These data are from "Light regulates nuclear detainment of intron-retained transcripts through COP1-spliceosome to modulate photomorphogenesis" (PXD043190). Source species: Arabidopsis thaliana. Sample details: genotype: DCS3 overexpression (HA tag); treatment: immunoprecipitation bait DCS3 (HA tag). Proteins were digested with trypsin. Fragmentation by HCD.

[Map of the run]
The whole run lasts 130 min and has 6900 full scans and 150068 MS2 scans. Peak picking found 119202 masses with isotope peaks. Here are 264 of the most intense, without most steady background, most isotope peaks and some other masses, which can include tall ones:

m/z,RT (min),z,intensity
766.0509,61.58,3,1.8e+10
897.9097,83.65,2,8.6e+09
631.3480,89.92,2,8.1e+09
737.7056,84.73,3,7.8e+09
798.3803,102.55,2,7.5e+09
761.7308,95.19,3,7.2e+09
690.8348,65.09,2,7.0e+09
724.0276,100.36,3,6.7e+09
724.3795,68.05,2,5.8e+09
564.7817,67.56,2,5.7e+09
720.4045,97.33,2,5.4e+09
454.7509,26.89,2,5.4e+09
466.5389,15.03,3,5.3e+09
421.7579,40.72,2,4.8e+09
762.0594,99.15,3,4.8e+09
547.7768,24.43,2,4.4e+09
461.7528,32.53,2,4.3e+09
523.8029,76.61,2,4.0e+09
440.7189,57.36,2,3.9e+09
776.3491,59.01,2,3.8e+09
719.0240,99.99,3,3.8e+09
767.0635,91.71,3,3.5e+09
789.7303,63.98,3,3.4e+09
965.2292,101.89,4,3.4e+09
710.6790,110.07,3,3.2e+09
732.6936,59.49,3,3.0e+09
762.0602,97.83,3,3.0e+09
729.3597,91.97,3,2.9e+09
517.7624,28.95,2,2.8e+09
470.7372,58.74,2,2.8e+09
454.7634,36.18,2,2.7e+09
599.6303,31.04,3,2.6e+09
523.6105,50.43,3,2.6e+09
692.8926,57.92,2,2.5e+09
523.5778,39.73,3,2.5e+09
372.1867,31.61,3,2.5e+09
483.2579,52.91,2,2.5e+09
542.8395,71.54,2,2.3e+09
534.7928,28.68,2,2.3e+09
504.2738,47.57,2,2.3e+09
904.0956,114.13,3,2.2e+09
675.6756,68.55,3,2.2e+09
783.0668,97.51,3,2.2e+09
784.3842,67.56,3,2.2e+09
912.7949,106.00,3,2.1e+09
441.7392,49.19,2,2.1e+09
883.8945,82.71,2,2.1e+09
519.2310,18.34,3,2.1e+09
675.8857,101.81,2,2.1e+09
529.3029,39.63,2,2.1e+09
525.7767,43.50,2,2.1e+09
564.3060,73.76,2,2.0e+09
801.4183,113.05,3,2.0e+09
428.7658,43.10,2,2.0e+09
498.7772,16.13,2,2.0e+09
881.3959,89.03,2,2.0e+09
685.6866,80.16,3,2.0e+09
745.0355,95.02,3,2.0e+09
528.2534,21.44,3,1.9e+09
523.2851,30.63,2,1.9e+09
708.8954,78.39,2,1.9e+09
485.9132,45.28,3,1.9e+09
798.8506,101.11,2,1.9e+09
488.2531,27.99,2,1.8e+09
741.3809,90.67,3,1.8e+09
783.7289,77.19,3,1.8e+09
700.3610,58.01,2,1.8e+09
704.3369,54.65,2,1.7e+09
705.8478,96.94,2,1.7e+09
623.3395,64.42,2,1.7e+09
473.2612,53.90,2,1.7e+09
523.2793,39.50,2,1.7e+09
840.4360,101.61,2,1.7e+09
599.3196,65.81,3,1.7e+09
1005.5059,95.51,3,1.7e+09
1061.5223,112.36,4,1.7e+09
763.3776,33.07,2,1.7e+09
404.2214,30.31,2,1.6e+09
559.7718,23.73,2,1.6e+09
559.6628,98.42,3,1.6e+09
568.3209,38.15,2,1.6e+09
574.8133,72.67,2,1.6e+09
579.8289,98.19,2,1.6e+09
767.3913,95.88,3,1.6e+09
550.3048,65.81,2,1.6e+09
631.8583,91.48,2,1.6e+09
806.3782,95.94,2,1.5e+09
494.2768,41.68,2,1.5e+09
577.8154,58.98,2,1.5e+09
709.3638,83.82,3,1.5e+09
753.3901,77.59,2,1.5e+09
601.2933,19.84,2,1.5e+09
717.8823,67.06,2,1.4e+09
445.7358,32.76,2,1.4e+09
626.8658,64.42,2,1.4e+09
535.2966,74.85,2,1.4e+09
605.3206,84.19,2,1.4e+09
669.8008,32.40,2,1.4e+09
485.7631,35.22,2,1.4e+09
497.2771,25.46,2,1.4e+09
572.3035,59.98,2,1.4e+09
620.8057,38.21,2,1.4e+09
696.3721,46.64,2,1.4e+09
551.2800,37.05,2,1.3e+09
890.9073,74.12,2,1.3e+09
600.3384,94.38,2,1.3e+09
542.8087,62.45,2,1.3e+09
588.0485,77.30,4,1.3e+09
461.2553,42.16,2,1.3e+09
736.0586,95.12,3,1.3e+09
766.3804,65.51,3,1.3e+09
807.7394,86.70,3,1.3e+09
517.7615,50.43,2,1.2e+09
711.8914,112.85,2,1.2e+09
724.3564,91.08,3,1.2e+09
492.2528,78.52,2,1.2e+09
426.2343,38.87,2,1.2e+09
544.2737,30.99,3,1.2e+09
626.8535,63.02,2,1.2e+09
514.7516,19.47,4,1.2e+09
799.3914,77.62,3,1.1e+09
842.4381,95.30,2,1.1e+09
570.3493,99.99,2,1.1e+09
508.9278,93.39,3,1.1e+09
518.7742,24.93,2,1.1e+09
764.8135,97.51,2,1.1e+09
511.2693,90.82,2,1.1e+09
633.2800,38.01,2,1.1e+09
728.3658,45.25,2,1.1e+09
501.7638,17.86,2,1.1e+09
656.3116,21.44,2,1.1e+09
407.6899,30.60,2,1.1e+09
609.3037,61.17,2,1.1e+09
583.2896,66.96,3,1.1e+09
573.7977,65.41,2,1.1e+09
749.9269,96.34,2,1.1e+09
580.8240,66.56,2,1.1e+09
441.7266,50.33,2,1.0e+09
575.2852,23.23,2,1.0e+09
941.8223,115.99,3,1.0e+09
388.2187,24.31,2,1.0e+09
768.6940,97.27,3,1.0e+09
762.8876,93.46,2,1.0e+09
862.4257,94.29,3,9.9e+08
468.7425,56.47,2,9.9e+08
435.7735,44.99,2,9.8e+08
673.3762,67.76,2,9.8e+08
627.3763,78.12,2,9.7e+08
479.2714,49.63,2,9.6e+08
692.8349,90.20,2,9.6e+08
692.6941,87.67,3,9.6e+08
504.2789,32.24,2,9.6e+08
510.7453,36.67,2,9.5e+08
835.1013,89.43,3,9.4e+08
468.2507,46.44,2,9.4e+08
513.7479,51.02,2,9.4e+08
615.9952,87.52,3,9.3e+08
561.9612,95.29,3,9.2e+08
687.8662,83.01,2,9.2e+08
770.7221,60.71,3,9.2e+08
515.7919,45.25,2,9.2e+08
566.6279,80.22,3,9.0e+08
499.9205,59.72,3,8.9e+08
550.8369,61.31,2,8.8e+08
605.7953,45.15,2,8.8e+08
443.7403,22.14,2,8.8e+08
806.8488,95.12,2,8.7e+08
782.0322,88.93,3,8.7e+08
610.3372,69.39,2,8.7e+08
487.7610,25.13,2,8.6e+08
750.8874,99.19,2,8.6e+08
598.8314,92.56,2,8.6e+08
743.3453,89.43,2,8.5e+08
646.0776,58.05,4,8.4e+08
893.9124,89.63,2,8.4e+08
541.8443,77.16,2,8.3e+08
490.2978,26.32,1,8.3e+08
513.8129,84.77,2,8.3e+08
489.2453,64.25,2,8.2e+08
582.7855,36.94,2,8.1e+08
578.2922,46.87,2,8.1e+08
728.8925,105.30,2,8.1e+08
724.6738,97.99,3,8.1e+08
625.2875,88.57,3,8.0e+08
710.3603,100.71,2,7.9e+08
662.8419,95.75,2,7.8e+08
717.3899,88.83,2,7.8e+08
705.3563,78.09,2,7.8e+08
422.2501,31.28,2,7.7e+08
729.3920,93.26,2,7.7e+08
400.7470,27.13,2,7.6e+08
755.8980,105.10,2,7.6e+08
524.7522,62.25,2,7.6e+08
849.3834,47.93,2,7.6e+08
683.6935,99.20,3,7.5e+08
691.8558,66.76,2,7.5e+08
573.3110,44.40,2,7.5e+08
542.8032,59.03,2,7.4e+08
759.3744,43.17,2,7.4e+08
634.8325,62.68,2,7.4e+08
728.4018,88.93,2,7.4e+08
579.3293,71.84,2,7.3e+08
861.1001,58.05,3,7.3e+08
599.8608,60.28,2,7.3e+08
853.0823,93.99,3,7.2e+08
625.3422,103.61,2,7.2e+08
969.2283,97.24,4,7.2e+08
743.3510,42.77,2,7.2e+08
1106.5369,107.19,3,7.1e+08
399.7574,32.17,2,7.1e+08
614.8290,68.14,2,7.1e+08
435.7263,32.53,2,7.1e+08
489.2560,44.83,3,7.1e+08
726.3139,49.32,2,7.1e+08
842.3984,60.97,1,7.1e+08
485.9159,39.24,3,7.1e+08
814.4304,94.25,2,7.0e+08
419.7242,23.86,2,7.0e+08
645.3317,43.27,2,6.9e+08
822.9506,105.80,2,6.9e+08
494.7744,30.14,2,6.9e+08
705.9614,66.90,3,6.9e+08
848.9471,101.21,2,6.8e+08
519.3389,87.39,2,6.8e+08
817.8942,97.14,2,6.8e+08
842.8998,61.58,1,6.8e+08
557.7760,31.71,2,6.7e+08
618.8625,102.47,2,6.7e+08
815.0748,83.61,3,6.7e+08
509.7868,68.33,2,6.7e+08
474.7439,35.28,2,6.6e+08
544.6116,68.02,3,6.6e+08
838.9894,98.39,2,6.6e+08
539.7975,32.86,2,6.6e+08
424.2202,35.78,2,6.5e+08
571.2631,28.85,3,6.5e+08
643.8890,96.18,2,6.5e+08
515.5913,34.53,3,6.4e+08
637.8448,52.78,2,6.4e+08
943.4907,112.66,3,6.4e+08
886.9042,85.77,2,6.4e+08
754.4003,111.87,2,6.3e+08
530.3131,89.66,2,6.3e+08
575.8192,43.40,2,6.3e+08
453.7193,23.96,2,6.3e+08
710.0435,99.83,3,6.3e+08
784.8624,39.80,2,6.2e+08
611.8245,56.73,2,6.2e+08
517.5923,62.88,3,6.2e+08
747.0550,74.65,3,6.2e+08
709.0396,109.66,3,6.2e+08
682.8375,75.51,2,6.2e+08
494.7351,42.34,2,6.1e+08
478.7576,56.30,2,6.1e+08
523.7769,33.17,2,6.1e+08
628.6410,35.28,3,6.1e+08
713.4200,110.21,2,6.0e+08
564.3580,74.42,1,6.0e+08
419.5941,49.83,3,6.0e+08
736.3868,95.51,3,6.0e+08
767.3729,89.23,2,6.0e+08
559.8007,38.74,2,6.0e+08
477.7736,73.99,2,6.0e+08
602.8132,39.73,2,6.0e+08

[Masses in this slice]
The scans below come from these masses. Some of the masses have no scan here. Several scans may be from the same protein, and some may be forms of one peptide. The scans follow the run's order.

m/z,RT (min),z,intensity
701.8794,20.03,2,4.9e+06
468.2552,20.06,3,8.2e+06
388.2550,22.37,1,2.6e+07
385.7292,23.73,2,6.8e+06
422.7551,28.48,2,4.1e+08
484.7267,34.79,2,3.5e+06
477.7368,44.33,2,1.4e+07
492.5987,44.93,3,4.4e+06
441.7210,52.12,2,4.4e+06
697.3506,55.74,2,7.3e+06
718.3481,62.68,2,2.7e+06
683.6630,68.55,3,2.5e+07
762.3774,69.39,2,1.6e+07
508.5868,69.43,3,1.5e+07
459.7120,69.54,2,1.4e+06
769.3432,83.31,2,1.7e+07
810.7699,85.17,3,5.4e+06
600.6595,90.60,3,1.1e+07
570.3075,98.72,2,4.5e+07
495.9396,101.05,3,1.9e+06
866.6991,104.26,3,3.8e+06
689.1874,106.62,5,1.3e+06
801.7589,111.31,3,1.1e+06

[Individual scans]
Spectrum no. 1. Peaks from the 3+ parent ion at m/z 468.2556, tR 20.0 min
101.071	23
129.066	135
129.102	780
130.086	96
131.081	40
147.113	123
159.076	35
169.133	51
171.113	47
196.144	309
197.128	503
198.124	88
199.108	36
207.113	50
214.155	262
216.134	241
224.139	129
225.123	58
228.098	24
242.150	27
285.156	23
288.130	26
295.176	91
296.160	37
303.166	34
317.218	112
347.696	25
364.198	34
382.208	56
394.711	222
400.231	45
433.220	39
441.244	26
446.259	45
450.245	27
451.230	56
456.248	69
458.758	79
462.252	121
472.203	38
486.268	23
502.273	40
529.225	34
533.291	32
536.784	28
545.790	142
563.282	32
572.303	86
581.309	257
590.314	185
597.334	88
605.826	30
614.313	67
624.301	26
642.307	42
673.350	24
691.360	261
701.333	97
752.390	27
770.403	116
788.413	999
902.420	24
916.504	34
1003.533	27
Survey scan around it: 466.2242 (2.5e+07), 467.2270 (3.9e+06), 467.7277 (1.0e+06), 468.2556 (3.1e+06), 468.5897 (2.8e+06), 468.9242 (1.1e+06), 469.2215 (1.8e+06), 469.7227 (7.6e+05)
Proposed sequence: QIASSKPTGSEGLK
Probability correct: 0.99
Next best: -
Labelled peaks: y8 = 788.413, y1-H2O = 129.102, a2 = 214.155, y7 = 691.360, y12^2 = 581.309, int. SK = 216.134, y8^2 = 394.711, y6 = 590.314, y11^2 = 545.790, b2-H2O = 224.139, y1 = 147.113, prec-H2O^3 = 462.252, y8-H2O = 770.403, y3 = 317.218, y1-NH3 = 130.086, b3-H2O = 295.176, b6-H2O = 597.334, int. SK-H2O = 198.124, y6-H2O = 572.303, y9^2 = 458.758, b2-NH3 = 225.123, b4-H2O = 382.208, int. GL = 171.113, y4 = 446.259, int. AS-CO = 131.081, y10^2 = 502.273, int. PTGSE = 472.203, b3-NH3 = 296.160, int. PT = 199.108, int. AS = 159.076, int. SSK = 303.166, y9 = 916.504, y11^3 = 364.198, int. PTGSEG = 529.225, b12-H2O^2 = 563.282, y5 = 533.291, y11-H2O^2 = 536.784, b2 = 242.150, y9-NH3^2 = 450.245, y10 = 1003.533, b7-H2O^2 = 347.696, y7-H2O = 673.350, a1 = 101.071, int. SSK-H2O = 285.156

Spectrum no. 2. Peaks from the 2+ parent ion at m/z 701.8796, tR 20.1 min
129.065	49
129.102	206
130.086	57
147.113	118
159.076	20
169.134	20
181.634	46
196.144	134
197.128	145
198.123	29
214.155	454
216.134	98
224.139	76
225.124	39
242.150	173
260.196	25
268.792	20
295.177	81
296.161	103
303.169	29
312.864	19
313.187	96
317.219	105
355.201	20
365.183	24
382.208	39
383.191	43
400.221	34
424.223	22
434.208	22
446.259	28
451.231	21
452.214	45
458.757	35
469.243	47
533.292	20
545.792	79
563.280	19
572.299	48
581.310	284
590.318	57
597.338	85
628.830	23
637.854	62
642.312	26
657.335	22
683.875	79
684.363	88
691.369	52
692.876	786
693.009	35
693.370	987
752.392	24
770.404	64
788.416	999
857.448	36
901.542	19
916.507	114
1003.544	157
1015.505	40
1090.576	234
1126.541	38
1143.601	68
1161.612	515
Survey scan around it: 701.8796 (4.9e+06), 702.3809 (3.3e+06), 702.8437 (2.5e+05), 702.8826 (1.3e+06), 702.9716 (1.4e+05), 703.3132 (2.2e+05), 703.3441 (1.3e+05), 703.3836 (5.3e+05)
Same neutral mass as scan 1, in a different charge state and at about the same time. Shared peaks include that scan's y6, y7, y8, y9, y9^2, y10, y11^2 and y12^2.
Proposed sequence: QIASSKPTGSEGLK
Probability correct: 0.99
Next best: -
Labelled peaks: y8 = 788.416, prec-NH3^2 = 693.370, prec-H2O^2 = 692.876, y12 = 1161.612, a2 = 214.155, y12^2 = 581.310, y11 = 1090.576, y1-H2O = 129.102, b2 = 242.150, y10 = 1003.544, y1 = 147.113, y9 = 916.507, y3 = 317.219, b3-NH3 = 296.161, int. SK = 216.134, b3 = 313.187, b6-H2O = 597.338, b3-H2O = 295.177, y11^2 = 545.792, b2-H2O = 224.139, y12-H2O = 1143.601, y8-H2O = 770.404, y13^2 = 637.854, y1-NH3 = 130.086, y6 = 590.318, y7 = 691.369, y6-H2O = 572.299, b5-H2O = 469.243, b4-NH3 = 383.191, b4-H2O = 382.208, b2-NH3 = 225.124, b12-NH3 = 1126.541, y9^2 = 458.757, b4 = 400.221, int. SK-H2O = 198.123, int. SSK = 303.169, y4 = 446.259, y2 = 260.196, b13^2 = 628.830, y5 = 533.292, int. AS = 159.076, b12-H2O^2 = 563.280

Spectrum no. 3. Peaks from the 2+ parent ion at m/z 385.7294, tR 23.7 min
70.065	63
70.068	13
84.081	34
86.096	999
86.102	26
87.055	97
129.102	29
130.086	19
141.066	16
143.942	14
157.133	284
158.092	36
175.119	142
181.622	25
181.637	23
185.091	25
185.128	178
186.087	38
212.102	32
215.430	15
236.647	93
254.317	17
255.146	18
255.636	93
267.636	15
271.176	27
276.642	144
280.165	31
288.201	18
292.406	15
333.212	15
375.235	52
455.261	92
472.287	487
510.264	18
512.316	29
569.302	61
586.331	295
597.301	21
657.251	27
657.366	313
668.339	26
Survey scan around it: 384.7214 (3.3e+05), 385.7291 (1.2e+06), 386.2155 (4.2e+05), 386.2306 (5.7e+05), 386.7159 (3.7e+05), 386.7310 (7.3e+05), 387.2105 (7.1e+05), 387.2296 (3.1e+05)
Proposed sequence: IANPSLR
Probability correct: 0.99
Next best: -
Labelled peaks: imm(L/I) = 86.096, y4 = 472.287, y6 = 657.366, y5 = 586.331, a2 = 157.133, b2 = 185.128, y1 = 175.119, imm(N) = 87.055, y4^2 = 236.647, y4-NH3 = 455.261, imm(P) = 70.065, y5-NH3 = 569.302, y3 = 375.235, int. AN = 186.087, y1-NH3 = 158.092, int. NP = 212.102, a3 = 271.176, int. PS = 185.091, y2 = 288.201

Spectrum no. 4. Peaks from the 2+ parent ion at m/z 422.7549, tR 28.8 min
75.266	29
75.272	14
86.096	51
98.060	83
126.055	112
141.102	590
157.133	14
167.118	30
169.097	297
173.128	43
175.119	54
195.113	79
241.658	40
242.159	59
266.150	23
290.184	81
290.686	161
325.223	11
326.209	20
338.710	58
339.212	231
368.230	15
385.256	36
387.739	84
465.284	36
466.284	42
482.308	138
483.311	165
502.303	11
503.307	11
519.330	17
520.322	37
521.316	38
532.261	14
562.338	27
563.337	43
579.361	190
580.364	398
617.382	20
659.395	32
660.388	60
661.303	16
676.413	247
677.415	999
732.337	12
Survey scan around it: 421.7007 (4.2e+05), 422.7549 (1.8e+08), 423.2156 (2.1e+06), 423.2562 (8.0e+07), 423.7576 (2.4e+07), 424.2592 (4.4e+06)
Proposed sequence: APPIPPPR
Probability correct: 0.15
Next best: APPLPPPR 0.15
Leucine and isoleucine cannot be told apart here.
Labelled peaks (best match): a2 = 141.102, b2 = 169.097, y6 = 676.413, y5 = 579.361, y5^2 = 290.184, y6^2 = 338.710, y1 = 175.119, imm(L/I) = 86.096, y5-NH3 = 562.338, b3 = 266.150, int. PPIPP = 502.303

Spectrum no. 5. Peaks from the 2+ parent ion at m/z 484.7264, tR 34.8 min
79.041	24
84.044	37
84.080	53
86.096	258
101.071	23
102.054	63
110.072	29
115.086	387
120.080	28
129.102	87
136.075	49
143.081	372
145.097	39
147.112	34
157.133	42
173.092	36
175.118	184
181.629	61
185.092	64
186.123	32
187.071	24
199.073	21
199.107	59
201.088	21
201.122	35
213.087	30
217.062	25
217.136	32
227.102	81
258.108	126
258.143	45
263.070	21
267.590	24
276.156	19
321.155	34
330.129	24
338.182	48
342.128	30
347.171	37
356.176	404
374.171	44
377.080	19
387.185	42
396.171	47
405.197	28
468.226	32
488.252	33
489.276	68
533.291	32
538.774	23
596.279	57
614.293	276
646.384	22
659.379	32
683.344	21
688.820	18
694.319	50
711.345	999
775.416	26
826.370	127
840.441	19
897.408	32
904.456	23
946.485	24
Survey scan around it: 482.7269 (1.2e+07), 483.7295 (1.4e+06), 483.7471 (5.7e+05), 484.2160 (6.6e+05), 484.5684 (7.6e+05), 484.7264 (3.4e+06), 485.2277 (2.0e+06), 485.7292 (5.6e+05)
Proposed sequence: AADPEFYR
Probability correct: 0.99
Next best: -
Labelled peaks: y5 = 711.345, y5^2 = 356.176, a2 = 115.086, b2 = 143.081, y4 = 614.293, y1 = 175.118, y6 = 826.370, b3 = 258.108, int. PE = 227.102, int. DP-CO = 185.092, imm(E) = 102.054, int. PE-CO = 199.107, y4-H2O = 596.279, y5-NH3 = 694.319, imm(Y) = 136.075, y2 = 338.182, int. PEF = 374.171, y5-H2O^2 = 347.171, imm(E-H2O) = 84.044, y2-NH3 = 321.155, y3-NH3 = 468.226, y7 = 897.408, int. DP = 213.087, int. DPE = 342.128, imm(F) = 120.080, int. AD = 187.071

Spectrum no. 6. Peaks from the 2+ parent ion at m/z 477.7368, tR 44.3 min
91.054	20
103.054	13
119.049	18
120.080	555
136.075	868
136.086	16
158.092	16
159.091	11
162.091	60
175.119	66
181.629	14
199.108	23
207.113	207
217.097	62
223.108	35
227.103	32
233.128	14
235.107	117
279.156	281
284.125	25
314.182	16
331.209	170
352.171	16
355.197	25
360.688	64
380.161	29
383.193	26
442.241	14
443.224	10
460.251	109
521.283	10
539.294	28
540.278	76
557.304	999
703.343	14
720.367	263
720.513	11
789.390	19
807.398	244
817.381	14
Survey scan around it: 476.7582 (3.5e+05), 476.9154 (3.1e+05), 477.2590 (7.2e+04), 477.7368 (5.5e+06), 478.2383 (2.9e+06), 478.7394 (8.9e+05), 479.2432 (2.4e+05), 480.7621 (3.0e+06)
Proposed sequence: FSYPEGVR
Probability correct: 0.99
Next best: -
Labelled peaks: y5 = 557.304, imm(Y) = 136.075, imm(F) = 120.080, y5^2 = 279.156, y6 = 720.367, y7 = 807.398, a2 = 207.113, y3 = 331.209, b2 = 235.107, y4 = 460.251, y5-NH3 = 540.278, y1 = 175.119, y6^2 = 360.688, b2-H2O = 217.097, int. PE = 227.103, b3-H2O = 380.161, y5-H2O = 539.294, int. PEGV = 383.193, int. PEG = 284.125, int. PE-CO = 199.108, y7-H2O = 789.390, y1-NH3 = 158.092, y6-NH3^2 = 352.171, y3-NH3 = 314.182, y6-NH3 = 703.343, y4-H2O = 442.241, y4-NH3 = 443.224

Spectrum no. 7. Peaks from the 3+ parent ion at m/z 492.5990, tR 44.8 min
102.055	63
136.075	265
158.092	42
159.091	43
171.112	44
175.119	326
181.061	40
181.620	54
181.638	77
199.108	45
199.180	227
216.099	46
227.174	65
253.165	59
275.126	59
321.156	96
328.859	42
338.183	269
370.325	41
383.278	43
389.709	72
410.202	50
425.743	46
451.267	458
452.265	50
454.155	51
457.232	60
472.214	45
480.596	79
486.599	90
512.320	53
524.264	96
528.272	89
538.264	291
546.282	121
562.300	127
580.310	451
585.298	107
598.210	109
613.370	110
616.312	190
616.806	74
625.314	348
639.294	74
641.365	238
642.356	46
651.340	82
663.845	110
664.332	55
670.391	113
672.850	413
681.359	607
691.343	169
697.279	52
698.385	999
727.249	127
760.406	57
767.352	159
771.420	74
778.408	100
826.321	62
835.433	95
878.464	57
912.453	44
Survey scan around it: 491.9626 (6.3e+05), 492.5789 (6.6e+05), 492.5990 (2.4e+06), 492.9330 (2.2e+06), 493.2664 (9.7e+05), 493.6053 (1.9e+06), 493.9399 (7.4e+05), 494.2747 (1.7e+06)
Proposed sequence: IIREEGPTELYR
Probability correct: 0.99
Next best: -
Labelled peaks: b6 = 698.385, y5 = 681.359, y3 = 451.267, y4 = 580.310, y11-H2O^2 = 672.850, y10^2 = 625.314, y1 = 175.119, y2 = 338.183, imm(Y) = 136.075, b5 = 641.365, a2 = 199.180, y10-H2O^2 = 616.312, y4-H2O = 562.300, a6 = 670.391, a5 = 613.370, y6 = 778.408, y2-NH3 = 321.156, y7 = 835.433, prec-H2O^3 = 486.599, b11^2 = 651.340, y10-NH3^2 = 616.806, y6^2 = 389.709, b2 = 227.174, imm(E) = 102.055, y6-H2O = 760.406, y5-NH3 = 664.332, b4 = 512.320, int. PT = 199.108, int. REEG = 472.214, int. PT-CO = 171.112, b3 = 383.278, y1-NH3 = 158.092

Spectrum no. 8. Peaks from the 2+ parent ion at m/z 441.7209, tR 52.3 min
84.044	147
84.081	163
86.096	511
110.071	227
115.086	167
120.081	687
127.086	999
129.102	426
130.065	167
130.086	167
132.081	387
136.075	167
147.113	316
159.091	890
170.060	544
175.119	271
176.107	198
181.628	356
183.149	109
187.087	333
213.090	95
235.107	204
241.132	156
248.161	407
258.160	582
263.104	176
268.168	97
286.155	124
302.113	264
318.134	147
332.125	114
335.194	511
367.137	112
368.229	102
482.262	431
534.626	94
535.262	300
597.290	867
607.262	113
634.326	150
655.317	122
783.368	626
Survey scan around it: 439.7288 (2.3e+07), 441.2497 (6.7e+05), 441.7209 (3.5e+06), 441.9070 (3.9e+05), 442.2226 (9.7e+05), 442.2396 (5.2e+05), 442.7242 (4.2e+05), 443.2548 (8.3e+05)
Proposed sequence: VWDFSTK
Probability correct: 0.99
Next best: -
Labelled peaks: imm(W) = 159.091, y5 = 597.290, imm(F) = 120.081, y6 = 783.368, a2 = 258.160, y3 = 335.194, y4 = 482.262, y1-H2O = 129.102, y2 = 248.161, y1 = 147.113, int. WD = 302.113, int. FS = 235.107, int. DF = 263.104, y1-NH3 = 130.086, imm(K-NH3) = 84.081, b2 = 286.155

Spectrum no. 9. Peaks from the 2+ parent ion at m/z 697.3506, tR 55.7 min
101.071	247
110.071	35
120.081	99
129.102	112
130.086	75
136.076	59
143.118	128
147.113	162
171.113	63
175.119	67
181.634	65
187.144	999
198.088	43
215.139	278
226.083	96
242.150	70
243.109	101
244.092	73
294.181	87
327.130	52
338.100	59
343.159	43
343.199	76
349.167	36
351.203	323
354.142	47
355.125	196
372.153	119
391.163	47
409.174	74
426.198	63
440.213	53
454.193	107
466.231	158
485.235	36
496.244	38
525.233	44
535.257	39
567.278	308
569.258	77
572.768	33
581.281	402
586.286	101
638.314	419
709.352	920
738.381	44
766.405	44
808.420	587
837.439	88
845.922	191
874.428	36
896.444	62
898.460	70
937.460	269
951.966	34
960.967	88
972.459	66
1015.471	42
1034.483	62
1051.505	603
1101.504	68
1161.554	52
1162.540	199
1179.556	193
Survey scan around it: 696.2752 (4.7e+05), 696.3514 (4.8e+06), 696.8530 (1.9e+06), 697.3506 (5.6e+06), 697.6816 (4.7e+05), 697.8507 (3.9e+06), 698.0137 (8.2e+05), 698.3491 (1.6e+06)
Proposed sequence: TLQNEVAATDGFK
Probability correct: 0.99
Next best: -
Labelled peaks: a2 = 187.144, y7 = 709.352, y10 = 1051.505, y8 = 808.420, y6 = 638.314, y11-H2O^2 = 581.281, y3 = 351.203, y5 = 567.278, b2 = 215.139, y9 = 937.460, imm(Q) = 101.071, y11-NH3 = 1162.540, y11 = 1179.556, y1 = 147.113, y4 = 466.231, int. VA-CO = 143.118, int. QNE = 372.153, y1-H2O = 129.102, int. QN = 243.109, b5 = 586.286, imm(F) = 120.081, int. NE-H2O = 226.083, y2 = 294.181, b5-NH3 = 569.258, b3 = 343.199, y1-NH3 = 130.086, int. NE = 244.092, int. LQ = 242.150, int. VA = 171.113, y10-NH3 = 1034.483, b4-NH3 = 440.213, y11-H2O = 1161.554, int. QNE-H2O = 354.142, b7-H2O = 738.381, int. NEV = 343.159, int. LQNE = 485.235

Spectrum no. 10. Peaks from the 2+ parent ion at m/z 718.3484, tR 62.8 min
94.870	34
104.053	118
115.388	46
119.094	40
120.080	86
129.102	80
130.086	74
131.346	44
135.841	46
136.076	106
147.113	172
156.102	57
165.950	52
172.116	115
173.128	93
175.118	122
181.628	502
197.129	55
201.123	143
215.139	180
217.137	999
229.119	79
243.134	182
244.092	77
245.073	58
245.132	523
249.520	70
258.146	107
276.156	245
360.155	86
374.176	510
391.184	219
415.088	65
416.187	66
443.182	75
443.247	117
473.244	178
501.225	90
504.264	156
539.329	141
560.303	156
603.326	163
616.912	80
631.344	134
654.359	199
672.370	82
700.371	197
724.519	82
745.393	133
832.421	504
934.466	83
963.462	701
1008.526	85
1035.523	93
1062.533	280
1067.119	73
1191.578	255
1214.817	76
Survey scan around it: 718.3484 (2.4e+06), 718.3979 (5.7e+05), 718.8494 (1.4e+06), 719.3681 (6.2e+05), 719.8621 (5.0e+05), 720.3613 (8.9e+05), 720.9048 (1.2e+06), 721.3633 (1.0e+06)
Proposed sequence: MLEVMSNAGQDIK
Probability correct: 0.99
Next best: -
Labelled peaks: a2 = 217.137, y9 = 963.462, b2 = 245.132, b3 = 374.176, y8 = 832.421, y10 = 1062.533, y11 = 1191.578, int. LE = 243.134, int. LE-CO = 215.139, b4 = 473.244, y1 = 147.113, y5 = 560.303, int. EV-CO = 201.123, y6 = 631.344, y7 = 745.393, imm(M) = 104.053, y1-H2O = 129.102, int. EV = 229.119, int. QD = 244.092, y1-NH3 = 130.086

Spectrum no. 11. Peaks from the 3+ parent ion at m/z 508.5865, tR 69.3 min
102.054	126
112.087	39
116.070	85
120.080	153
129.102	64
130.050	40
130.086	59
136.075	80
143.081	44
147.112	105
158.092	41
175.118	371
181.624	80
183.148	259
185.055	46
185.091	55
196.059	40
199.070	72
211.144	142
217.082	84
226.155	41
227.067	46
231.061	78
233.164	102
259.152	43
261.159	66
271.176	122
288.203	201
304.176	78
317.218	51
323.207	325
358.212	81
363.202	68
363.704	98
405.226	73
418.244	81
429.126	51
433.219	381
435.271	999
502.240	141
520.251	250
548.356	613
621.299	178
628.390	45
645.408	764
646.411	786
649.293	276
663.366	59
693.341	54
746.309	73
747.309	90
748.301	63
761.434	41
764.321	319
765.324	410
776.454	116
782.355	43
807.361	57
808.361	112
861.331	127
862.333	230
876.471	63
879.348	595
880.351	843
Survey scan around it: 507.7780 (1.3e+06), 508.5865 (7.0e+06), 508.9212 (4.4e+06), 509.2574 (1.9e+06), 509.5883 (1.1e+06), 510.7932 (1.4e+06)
Proposed sequence: RFESEDDPLFLR
Probability correct: 0.99
Next best: -
Labelled peaks: y3 = 435.271, y5 = 645.408, y4 = 548.356, b7 = 879.348, b3 = 433.219, y1 = 175.118, y5^2 = 323.207, b6 = 764.321, b5 = 649.293, int. PL-CO = 183.148, b4 = 520.251, y2 = 288.203, a5 = 621.299, imm(F) = 120.080, int. PL = 211.144, b4-H2O = 502.240, b7-H2O = 861.331, imm(E) = 102.054, y2-NH3 = 271.176, int. LF-CO = 233.164, int. ES = 217.082, y3-NH3 = 418.244, int. PLF = 358.212, int. DD = 231.061, b2 = 304.176, a3 = 405.226, b6-H2O = 746.309, int. ES-H2O = 199.070, int. LF = 261.159, y1-NH3 = 158.092, imm(R-NH3) = 112.087

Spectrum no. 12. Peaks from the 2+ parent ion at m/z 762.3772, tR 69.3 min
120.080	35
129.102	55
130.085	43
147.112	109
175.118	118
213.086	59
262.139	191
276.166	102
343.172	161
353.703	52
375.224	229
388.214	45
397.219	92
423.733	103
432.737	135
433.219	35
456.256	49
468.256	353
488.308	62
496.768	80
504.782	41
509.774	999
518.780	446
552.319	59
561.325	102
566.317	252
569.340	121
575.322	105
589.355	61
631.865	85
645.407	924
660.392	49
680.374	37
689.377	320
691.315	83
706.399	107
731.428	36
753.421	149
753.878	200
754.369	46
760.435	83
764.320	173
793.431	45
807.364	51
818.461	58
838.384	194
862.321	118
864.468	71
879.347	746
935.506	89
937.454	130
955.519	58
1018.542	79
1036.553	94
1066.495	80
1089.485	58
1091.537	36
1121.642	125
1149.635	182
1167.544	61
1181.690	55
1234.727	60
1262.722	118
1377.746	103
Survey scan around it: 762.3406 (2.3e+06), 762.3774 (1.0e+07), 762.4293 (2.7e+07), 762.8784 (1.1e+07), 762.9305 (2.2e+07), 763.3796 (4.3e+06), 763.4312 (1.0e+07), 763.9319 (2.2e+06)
Same neutral mass as scan 11, in a different charge state and at about the same time. Shared peaks include scan 11's b3, b6, b7, y1 and y5.
Proposed sequence: RFESEDDPLFLR
Probability correct: 0.90
Next best: -
Labelled peaks: y5 = 645.407, b7 = 879.347, b6 = 764.320, y1 = 175.118, b7-NH3 = 862.321, y6 = 760.435, b9 = 1089.485, y9 = 1091.537, imm(F) = 120.080, b3 = 433.219
Another precursor seems to contribute: RADLIHSAATILDK (2+, m/z 762.43): y1 = 147.112, y2 = 262.139, b3 = 343.172, y3 = 375.224, b4 = 456.256, y4 = 488.308, b5 = 569.340, y5 = 589.355, y6 = 660.392, b6 = 706.399, y7 = 731.428, b7 = 793.431, y8 = 818.461, b8 = 864.468, b9 = 935.506, y9 = 955.519, b10 = 1036.553, b11 = 1149.635, y11 = 1181.690, b12 = 1262.722, b13 = 1377.746

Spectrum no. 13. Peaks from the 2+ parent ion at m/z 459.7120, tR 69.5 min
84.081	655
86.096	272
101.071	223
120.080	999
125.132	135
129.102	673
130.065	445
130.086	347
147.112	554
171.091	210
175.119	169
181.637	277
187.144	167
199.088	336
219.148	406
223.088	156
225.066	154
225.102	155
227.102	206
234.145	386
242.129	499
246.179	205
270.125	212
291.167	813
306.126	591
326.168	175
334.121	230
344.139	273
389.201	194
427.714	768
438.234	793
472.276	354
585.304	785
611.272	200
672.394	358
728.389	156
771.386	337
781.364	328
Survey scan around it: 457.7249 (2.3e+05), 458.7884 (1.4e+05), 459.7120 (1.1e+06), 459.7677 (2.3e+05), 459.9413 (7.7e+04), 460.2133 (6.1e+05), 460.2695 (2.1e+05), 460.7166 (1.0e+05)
Proposed sequence: M[Oxidation]WFFGSK
Probability correct: 0.99
Next best: -
Labelled peaks: imm(F) = 120.080, y3 = 291.167, y4 = 438.234, y5 = 585.304, prec-CH4SO^2 = 427.714, y1-H2O = 129.102, imm(K-NH3) = 84.081, a2 = 306.126, y1 = 147.112, y2 = 234.145, y1-NH3 = 130.086, y6 = 771.386, b2 = 334.121, b2-CH4SO = 270.125

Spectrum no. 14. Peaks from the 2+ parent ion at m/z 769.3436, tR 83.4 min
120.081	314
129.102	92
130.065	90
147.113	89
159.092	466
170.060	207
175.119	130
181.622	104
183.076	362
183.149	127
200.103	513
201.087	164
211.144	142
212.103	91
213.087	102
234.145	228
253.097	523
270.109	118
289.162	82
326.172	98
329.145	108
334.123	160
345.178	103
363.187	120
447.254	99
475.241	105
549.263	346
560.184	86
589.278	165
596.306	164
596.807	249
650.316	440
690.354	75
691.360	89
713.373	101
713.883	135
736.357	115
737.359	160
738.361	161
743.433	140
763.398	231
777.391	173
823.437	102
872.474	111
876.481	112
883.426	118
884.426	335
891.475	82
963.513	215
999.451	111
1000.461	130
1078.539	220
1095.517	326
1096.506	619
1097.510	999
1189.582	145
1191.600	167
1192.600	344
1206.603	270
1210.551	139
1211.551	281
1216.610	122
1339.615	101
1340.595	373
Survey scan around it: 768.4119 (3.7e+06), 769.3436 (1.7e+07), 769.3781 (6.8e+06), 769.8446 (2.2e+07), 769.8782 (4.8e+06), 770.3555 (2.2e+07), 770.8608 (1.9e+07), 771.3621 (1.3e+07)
Proposed sequence: AQENPDFFNWNR
Probability correct: 0.99
Next best: -
Labelled peaks: b2 = 200.103, imm(W) = 159.092, b2-NH3 = 183.076, imm(F) = 120.081, y1 = 175.119, y6 = 883.426, y5 = 736.357, b3 = 329.145, y3 = 475.241, y2 = 289.162

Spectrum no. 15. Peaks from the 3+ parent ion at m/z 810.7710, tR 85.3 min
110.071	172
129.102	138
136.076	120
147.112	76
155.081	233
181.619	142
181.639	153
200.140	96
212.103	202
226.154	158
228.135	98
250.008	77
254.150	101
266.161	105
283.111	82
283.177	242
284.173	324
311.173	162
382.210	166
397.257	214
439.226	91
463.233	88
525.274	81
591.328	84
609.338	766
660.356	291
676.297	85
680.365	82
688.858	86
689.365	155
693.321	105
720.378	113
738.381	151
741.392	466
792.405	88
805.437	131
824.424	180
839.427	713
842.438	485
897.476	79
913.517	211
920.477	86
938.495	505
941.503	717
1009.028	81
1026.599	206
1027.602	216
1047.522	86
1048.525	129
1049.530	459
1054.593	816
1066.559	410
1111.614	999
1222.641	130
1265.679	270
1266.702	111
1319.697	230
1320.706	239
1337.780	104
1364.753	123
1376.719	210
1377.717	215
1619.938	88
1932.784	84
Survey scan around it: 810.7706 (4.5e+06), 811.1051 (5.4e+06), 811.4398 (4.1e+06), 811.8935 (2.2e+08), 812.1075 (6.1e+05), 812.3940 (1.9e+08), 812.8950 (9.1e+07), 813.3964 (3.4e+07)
Proposed sequence: LRNELDTVLGPGVQVTEPDLHK
Probability correct: 0.50
Next best: LRNEIDTVLGPGVQVTEPDLHK 0.50
Leucine and isoleucine cannot be told apart here.
Labelled peaks (best match): b10 = 1111.614, b9 = 1054.593, y5 = 609.338, b8 = 941.503, y7 = 839.427, y8 = 938.495, b7 = 842.438, b6 = 741.392, y9-NH3 = 1049.530, y9 = 1066.559, y2 = 284.173, y12^2 = 660.356, b12 = 1265.679, y12 M+1 = 1320.706, int. GP = 155.081, y12 = 1319.697, a9 M+1 = 1027.602, y13 M+1 = 1377.717, y3 = 397.257, a8 = 913.517, y13 = 1376.719, a9 = 1026.599, int. GPG = 212.103, b7-H2O = 824.424, imm(H) = 110.071, int. PGVQ = 382.210, int. GPGV = 311.173, y6 = 738.381, y1-H2O = 129.102, y11 = 1222.641, b13 = 1364.753, y6-H2O = 720.378, y2-H2O = 266.161, int. PGV = 254.150, int. VQ = 228.135, int. VQ-CO = 200.140, int. PDLH = 463.233, y8-H2O = 920.477, y13^2 = 688.858, y5-H2O = 591.328, y9-NH3^2 = 525.274, b19-NH3^2 = 1009.028, y1 = 147.112

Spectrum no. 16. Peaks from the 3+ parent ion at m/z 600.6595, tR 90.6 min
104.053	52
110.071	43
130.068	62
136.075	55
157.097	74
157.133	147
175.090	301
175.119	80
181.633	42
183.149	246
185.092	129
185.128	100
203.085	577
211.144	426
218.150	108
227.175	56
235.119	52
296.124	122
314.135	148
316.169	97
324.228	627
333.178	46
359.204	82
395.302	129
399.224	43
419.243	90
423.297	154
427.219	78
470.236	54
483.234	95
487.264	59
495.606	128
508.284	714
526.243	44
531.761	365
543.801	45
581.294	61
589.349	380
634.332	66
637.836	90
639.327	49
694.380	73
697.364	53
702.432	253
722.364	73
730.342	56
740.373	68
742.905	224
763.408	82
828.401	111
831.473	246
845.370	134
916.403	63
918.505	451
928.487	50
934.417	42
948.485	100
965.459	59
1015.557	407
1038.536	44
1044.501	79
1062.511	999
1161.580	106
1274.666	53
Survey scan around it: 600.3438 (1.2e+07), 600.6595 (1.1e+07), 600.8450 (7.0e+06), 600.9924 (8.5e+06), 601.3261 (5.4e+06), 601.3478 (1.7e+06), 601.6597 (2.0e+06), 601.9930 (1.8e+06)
Proposed sequence: MAIPLLVPHMNLHDAK
Probability correct: 0.99
Next best: -
Labelled peaks: y9 = 1062.511, int. IPL = 324.228, b2 = 203.085, y9^2 = 531.761, a2 = 175.090, y13^2 = 742.905, int. PLLV = 423.297, y13^3 = 495.606, y7 = 828.401, y2 = 218.150, y10 = 1161.580, b3 = 316.169, y8^2 = 483.234, y11^2 = 637.836, y9-H2O = 1044.501, y12^2 = 694.380, y10^2 = 581.294, y8 = 965.459, int. PHMNLH = 730.342, y4 = 470.236, y6 = 697.364, y11 = 1274.666, imm(M) = 104.053, y3 = 333.178, imm(H) = 110.071
Another precursor seems to contribute: IAPSELGILMR (2+, m/z 600.34): y1 = 175.119, b2 = 185.128, y3 = 419.243, y5 = 589.349, y6 = 702.432, y7 = 831.473, y8 = 918.505, y9 = 1015.557

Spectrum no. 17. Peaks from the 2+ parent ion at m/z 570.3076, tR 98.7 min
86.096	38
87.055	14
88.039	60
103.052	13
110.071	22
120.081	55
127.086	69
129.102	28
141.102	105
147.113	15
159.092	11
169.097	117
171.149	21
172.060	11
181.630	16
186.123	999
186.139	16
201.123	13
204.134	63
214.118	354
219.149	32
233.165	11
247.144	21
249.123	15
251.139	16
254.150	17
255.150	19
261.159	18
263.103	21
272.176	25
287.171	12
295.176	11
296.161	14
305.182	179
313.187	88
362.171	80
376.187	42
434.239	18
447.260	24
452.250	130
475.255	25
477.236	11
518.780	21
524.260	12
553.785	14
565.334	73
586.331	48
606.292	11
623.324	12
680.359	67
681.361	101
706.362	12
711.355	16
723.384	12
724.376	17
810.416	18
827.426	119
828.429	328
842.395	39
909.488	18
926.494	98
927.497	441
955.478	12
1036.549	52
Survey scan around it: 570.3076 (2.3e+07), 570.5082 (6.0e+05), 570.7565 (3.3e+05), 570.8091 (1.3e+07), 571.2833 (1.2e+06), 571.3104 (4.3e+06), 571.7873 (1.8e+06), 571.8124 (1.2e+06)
Proposed sequence: NVVFDIFTGK
Probability correct: 0.99
Next best: -
Labelled peaks: a2 = 186.123, b2 = 214.118, y3 = 305.182, y4 = 452.250, y7 = 827.426, y8 = 926.494, b3 = 313.187, int. VFD = 362.171, y5 = 565.334, y6 = 680.359, y2 = 204.134, imm(D) = 88.039, imm(F) = 120.081, int. FDI = 376.187, imm(L/I) = 86.096, int. VF-CO = 219.149, y1-H2O = 129.102, int. VFDI = 475.255, int. FD = 263.103, int. VF = 247.144, int. IF = 261.159, y4-H2O = 434.239, int. FT = 249.123, y1 = 147.113, b3-NH3 = 296.161, a1 = 87.055, y3-H2O = 287.171, int. DIFT = 477.236, b3-H2O = 295.176, int. IF-CO = 233.165

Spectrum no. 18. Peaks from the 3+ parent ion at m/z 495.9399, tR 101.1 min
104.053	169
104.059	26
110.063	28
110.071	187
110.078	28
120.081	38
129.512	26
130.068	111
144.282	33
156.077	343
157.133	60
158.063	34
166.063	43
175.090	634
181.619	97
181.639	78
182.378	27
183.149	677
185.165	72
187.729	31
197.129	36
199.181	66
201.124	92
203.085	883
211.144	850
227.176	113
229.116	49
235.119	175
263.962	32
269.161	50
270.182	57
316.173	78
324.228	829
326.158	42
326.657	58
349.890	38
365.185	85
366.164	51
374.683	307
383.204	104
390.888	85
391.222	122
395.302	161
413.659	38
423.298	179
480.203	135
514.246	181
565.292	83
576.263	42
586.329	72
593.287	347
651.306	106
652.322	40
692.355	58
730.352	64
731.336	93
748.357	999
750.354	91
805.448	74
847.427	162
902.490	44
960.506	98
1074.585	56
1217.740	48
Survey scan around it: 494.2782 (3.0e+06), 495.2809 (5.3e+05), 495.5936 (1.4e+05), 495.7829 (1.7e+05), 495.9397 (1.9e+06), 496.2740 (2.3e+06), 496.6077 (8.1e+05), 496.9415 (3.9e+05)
Compared with scan 16, this peptide measures about 314.16 Da lighter. Recurring here: scan 16's b2 and b3. Moved by the same mass, divided by the ion's charge: scan 16's y4 to 156.077 (y1 here), y6 to 383.204 (y3 here), y7 to 514.246 (y4 here), y8 to 651.306 (y5 here), y8^2 to 326.158 (y5^2 here).
Proposed sequence: MAIPLLVPHMNLH
Probability correct: 0.99
Next best: -
Labelled peaks: y6 = 748.357, b2 = 203.085, int. IP = 211.144, int. IPL = 324.228, int. IP-CO = 183.149, a2 = 175.090, int. PHMNL = 593.287, y1 = 156.077, y6^2 = 374.683, imm(H) = 110.071, y4 = 514.246, int. PLLV = 423.298, int. PH = 235.119, imm(M) = 104.053, y7 = 847.427, int. PHMN = 480.203, y10^3 M+1 = 391.222, int. LL = 227.176, y5 = 651.306, y3 = 383.204, y8 = 960.506, y6-NH3 = 731.336, y10^3 = 390.888, b3 = 316.173, int. LL-CO = 199.181, y2 = 269.161, y5^2 = 326.158, int. VP = 197.129

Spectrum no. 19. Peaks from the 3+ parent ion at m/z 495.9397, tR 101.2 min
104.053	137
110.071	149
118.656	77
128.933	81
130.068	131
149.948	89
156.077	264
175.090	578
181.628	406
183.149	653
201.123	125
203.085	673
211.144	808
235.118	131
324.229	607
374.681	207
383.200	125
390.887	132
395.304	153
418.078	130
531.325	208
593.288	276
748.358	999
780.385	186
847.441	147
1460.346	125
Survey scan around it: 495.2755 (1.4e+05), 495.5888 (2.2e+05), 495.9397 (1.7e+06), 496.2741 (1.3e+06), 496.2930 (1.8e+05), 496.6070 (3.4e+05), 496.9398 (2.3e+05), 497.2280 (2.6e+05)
Same precursor as scan 18 and at about the same time. Shared peaks include that scan's b2, y1, y3, y6, y6^2 and y10^3.
Proposed sequence: MAIPLLVPHMNLH
Probability correct: 0.85
Next best: -
Labelled peaks: y6 = 748.358, int. IP = 211.144, b2 = 203.085, int. IP-CO = 183.149, int. IPL = 324.229, a2 = 175.090, int. PHMNL = 593.288, y1 = 156.077, y6^2 = 374.681, imm(H) = 110.071, imm(M) = 104.053, y10^3 = 390.887, int. PH = 235.118, y3 = 383.200

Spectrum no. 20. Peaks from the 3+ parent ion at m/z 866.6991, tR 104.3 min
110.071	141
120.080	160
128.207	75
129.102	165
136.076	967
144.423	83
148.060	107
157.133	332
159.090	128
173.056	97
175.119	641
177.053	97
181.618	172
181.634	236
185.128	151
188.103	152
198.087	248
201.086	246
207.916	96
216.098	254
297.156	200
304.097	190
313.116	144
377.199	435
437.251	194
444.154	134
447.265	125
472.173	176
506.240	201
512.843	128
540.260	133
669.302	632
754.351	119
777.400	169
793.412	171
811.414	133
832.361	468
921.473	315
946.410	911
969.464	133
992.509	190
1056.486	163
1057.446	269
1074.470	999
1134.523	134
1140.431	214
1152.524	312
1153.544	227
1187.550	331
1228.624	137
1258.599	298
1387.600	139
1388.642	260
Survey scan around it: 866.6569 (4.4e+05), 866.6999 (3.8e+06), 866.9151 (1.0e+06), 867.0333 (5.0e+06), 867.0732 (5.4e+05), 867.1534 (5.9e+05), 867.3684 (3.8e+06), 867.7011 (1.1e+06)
Proposed sequence: DGMSAQSEGNYAEALQNYYEAMR
Probability correct: 0.99
Next best: -
Labelled peaks: y8 = 1074.470, imm(Y) = 136.076, y7 = 946.410, y1 = 175.119, y5 = 669.302, y6 = 832.361, y3 = 377.199, int. AL-CO = 157.133, y9 = 1187.550, y10 = 1258.599, y8-NH3 = 1057.446, int. QS = 216.098, int. QS-H2O = 198.087, int. AE = 201.086, b11 = 1140.431, y4 = 506.240, b3 = 304.097, int. QS-CO = 188.103, int. AL = 185.128, b5-H2O = 444.154, b2 = 173.056

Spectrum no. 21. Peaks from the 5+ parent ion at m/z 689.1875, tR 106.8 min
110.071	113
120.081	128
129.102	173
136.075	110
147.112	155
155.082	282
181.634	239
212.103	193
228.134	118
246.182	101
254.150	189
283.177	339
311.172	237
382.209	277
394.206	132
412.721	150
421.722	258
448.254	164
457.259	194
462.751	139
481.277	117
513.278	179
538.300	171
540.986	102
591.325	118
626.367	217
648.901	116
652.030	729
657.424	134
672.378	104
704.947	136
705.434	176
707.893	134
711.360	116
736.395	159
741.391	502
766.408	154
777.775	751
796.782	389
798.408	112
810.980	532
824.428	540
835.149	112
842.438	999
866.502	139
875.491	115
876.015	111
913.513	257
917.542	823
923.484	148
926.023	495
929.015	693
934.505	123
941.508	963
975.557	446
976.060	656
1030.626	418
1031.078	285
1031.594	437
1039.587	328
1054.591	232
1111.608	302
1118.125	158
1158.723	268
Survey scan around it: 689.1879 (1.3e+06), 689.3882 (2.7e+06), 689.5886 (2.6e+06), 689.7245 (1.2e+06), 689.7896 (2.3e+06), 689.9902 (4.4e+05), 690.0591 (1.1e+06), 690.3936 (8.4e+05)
Proposed sequence: LRNELDTVLGPGVQVTEPDLHKLPYLQAVVK
Probability correct: 0.50
Next best: LRNEIDTVLGPGVQVTEPDLHKLPYLQAVVK 0.50
Leucine and isoleucine cannot be told apart here.
Labelled peaks (best match): b7 = 842.438, b8 = 941.508, y8 = 917.542, y21^3 = 777.775, y17^2 M+1 = 976.060, b7-H2O = 824.428, y14^2 = 810.980, b6 = 741.391, y16^2 = 926.023, y17^2 = 975.557, y9 = 1030.626, y22^3 = 796.782, y18^2 = 1039.587, b10 = 1111.608, y18-NH3^2 = 1031.078, int. GP = 155.082, int. PGVQ = 382.209, y10 = 1158.723, b7^2 = 421.722, a8 = 913.513, int. GPGV = 311.172, b9 = 1054.591, b5 = 626.367, int. GPG = 212.103, int. PGV = 254.150, b4 = 513.278, y1-H2O = 129.102, y1 = 147.112, b7-H2O^2 = 412.721, b8-H2O = 923.484, y15-H2O^2 = 866.502, y12^2 = 704.947, y6 = 657.424, int. PDLHK = 591.325, int. VQ = 228.134, int. PGVQV = 481.277, y15^2 = 875.491, imm(H) = 110.071, imm(Y) = 136.075, y14^3 = 540.986, y2 = 246.182

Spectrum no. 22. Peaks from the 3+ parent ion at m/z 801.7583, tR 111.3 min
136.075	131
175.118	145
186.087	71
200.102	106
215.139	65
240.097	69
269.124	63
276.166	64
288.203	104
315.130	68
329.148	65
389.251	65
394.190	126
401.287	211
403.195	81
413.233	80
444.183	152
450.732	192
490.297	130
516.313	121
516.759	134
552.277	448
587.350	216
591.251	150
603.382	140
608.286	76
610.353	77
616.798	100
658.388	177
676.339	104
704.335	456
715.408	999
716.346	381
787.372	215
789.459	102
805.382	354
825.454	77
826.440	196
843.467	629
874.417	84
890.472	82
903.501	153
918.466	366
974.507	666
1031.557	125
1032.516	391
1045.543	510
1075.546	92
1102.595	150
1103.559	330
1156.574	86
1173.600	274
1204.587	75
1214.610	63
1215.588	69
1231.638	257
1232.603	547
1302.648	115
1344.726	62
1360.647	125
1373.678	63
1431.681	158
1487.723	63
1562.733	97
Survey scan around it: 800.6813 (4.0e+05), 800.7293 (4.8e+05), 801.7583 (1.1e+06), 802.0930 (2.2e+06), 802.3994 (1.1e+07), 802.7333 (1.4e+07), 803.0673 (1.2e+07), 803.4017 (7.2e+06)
Proposed sequence: QAITLTPGNYIEAQNWLTITR
Probability correct: 0.90
Next best: -
Labelled peaks: y10 = 1231.638, y7 = 903.501, y9 = 1102.595, y1 = 175.118, y5 = 603.382, imm(Y) = 136.075, y4 = 490.297, y8 = 1031.557, b2 = 200.102, y6 = 789.459, b6-H2O = 610.353, y3 = 389.251, y2 = 276.166, y10-NH3 = 1214.610, y11 = 1344.726

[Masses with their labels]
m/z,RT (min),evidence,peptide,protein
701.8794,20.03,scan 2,QIASSKPTGSEGLK,CYP73A5
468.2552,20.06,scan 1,QIASSKPTGSEGLK,CYP73A5
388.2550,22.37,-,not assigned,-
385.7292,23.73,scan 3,IANPSLR,BT1
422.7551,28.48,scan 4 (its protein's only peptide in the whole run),APPIPPPR (only a guess),"Bifunctional inhibitor/lipid-transfer protein/seed storage 2S albumin superfamily protein (F4JLV7), if the peptide is right (rests on one peptide)"
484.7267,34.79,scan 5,AADPEFYR,Pre-mRNA-splicing factor SYF2 (A0A5S9WYU9)
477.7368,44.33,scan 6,FSYPEGVR,TIC32
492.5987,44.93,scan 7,IIREEGPTELYR,BT1
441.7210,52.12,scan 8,VWDFSTK,TIC32
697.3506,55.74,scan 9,TLQNEVAATDGFK,NCA1
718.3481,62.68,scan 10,MLEVMSNAGQDIK,PTAC14
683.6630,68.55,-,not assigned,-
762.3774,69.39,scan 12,RFESEDDPLFLR,CYP73A5
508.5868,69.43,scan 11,RFESEDDPLFLR,CYP73A5
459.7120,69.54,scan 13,M[Oxidation]WFFGSK,TIC32
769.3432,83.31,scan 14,AQENPDFFNWNR,PAE12 (or a close relative)
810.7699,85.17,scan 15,LRNELDTVLGPGVQVTEPDLHK (I or L uncertain),CYP73A5
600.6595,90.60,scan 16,MAIPLLVPHMNLHDAK,CYP73A5
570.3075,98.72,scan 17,NVVFDIFTGK,CYP73A5
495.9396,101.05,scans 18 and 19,MAIPLLVPHMNLH,CYP73A5
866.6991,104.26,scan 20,DGMSAQSEGNYAEALQNYYEAMR,ycf3
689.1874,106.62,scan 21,LRNELDTVLGPGVQVTEPDLHKLPYLQAVVK (I or L uncertain),CYP73A5
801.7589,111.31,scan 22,QAITLTPGNYIEAQNWLTITR,ycf3

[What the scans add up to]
- Scans 1, 2, 11, 12, 15, 16, 17, 18, 19 and 21: 7 peptides of Trans-cinnamate 4-monooxygenase (CYP73A5, P92994). These scans cover residues 104-113, 194-205, 263-276, 332-362 and 369-384 of its 505 residues.
- Scans 3 and 7: 2 peptides of Adenine nucleotide transporter BT1, chloroplastic/mitochondrial (BT1, Q9SUV1). These scans cover residues 106-112 and 249-260 of its 392 residues.
- Scans 6, 8 and 13: 3 peptides of Short-chain dehydrogenase TIC 32, chloroplastic (TIC32, A2RVM0). These scans cover residues 1-7, 175-182 and 305-311 of its 322 residues.
- Scans 20 and 22: 2 peptides of Photosystem I assembly protein Ycf3 (ycf3, P61843). These scans cover residues 41-63 and 145-165 of its 168 residues.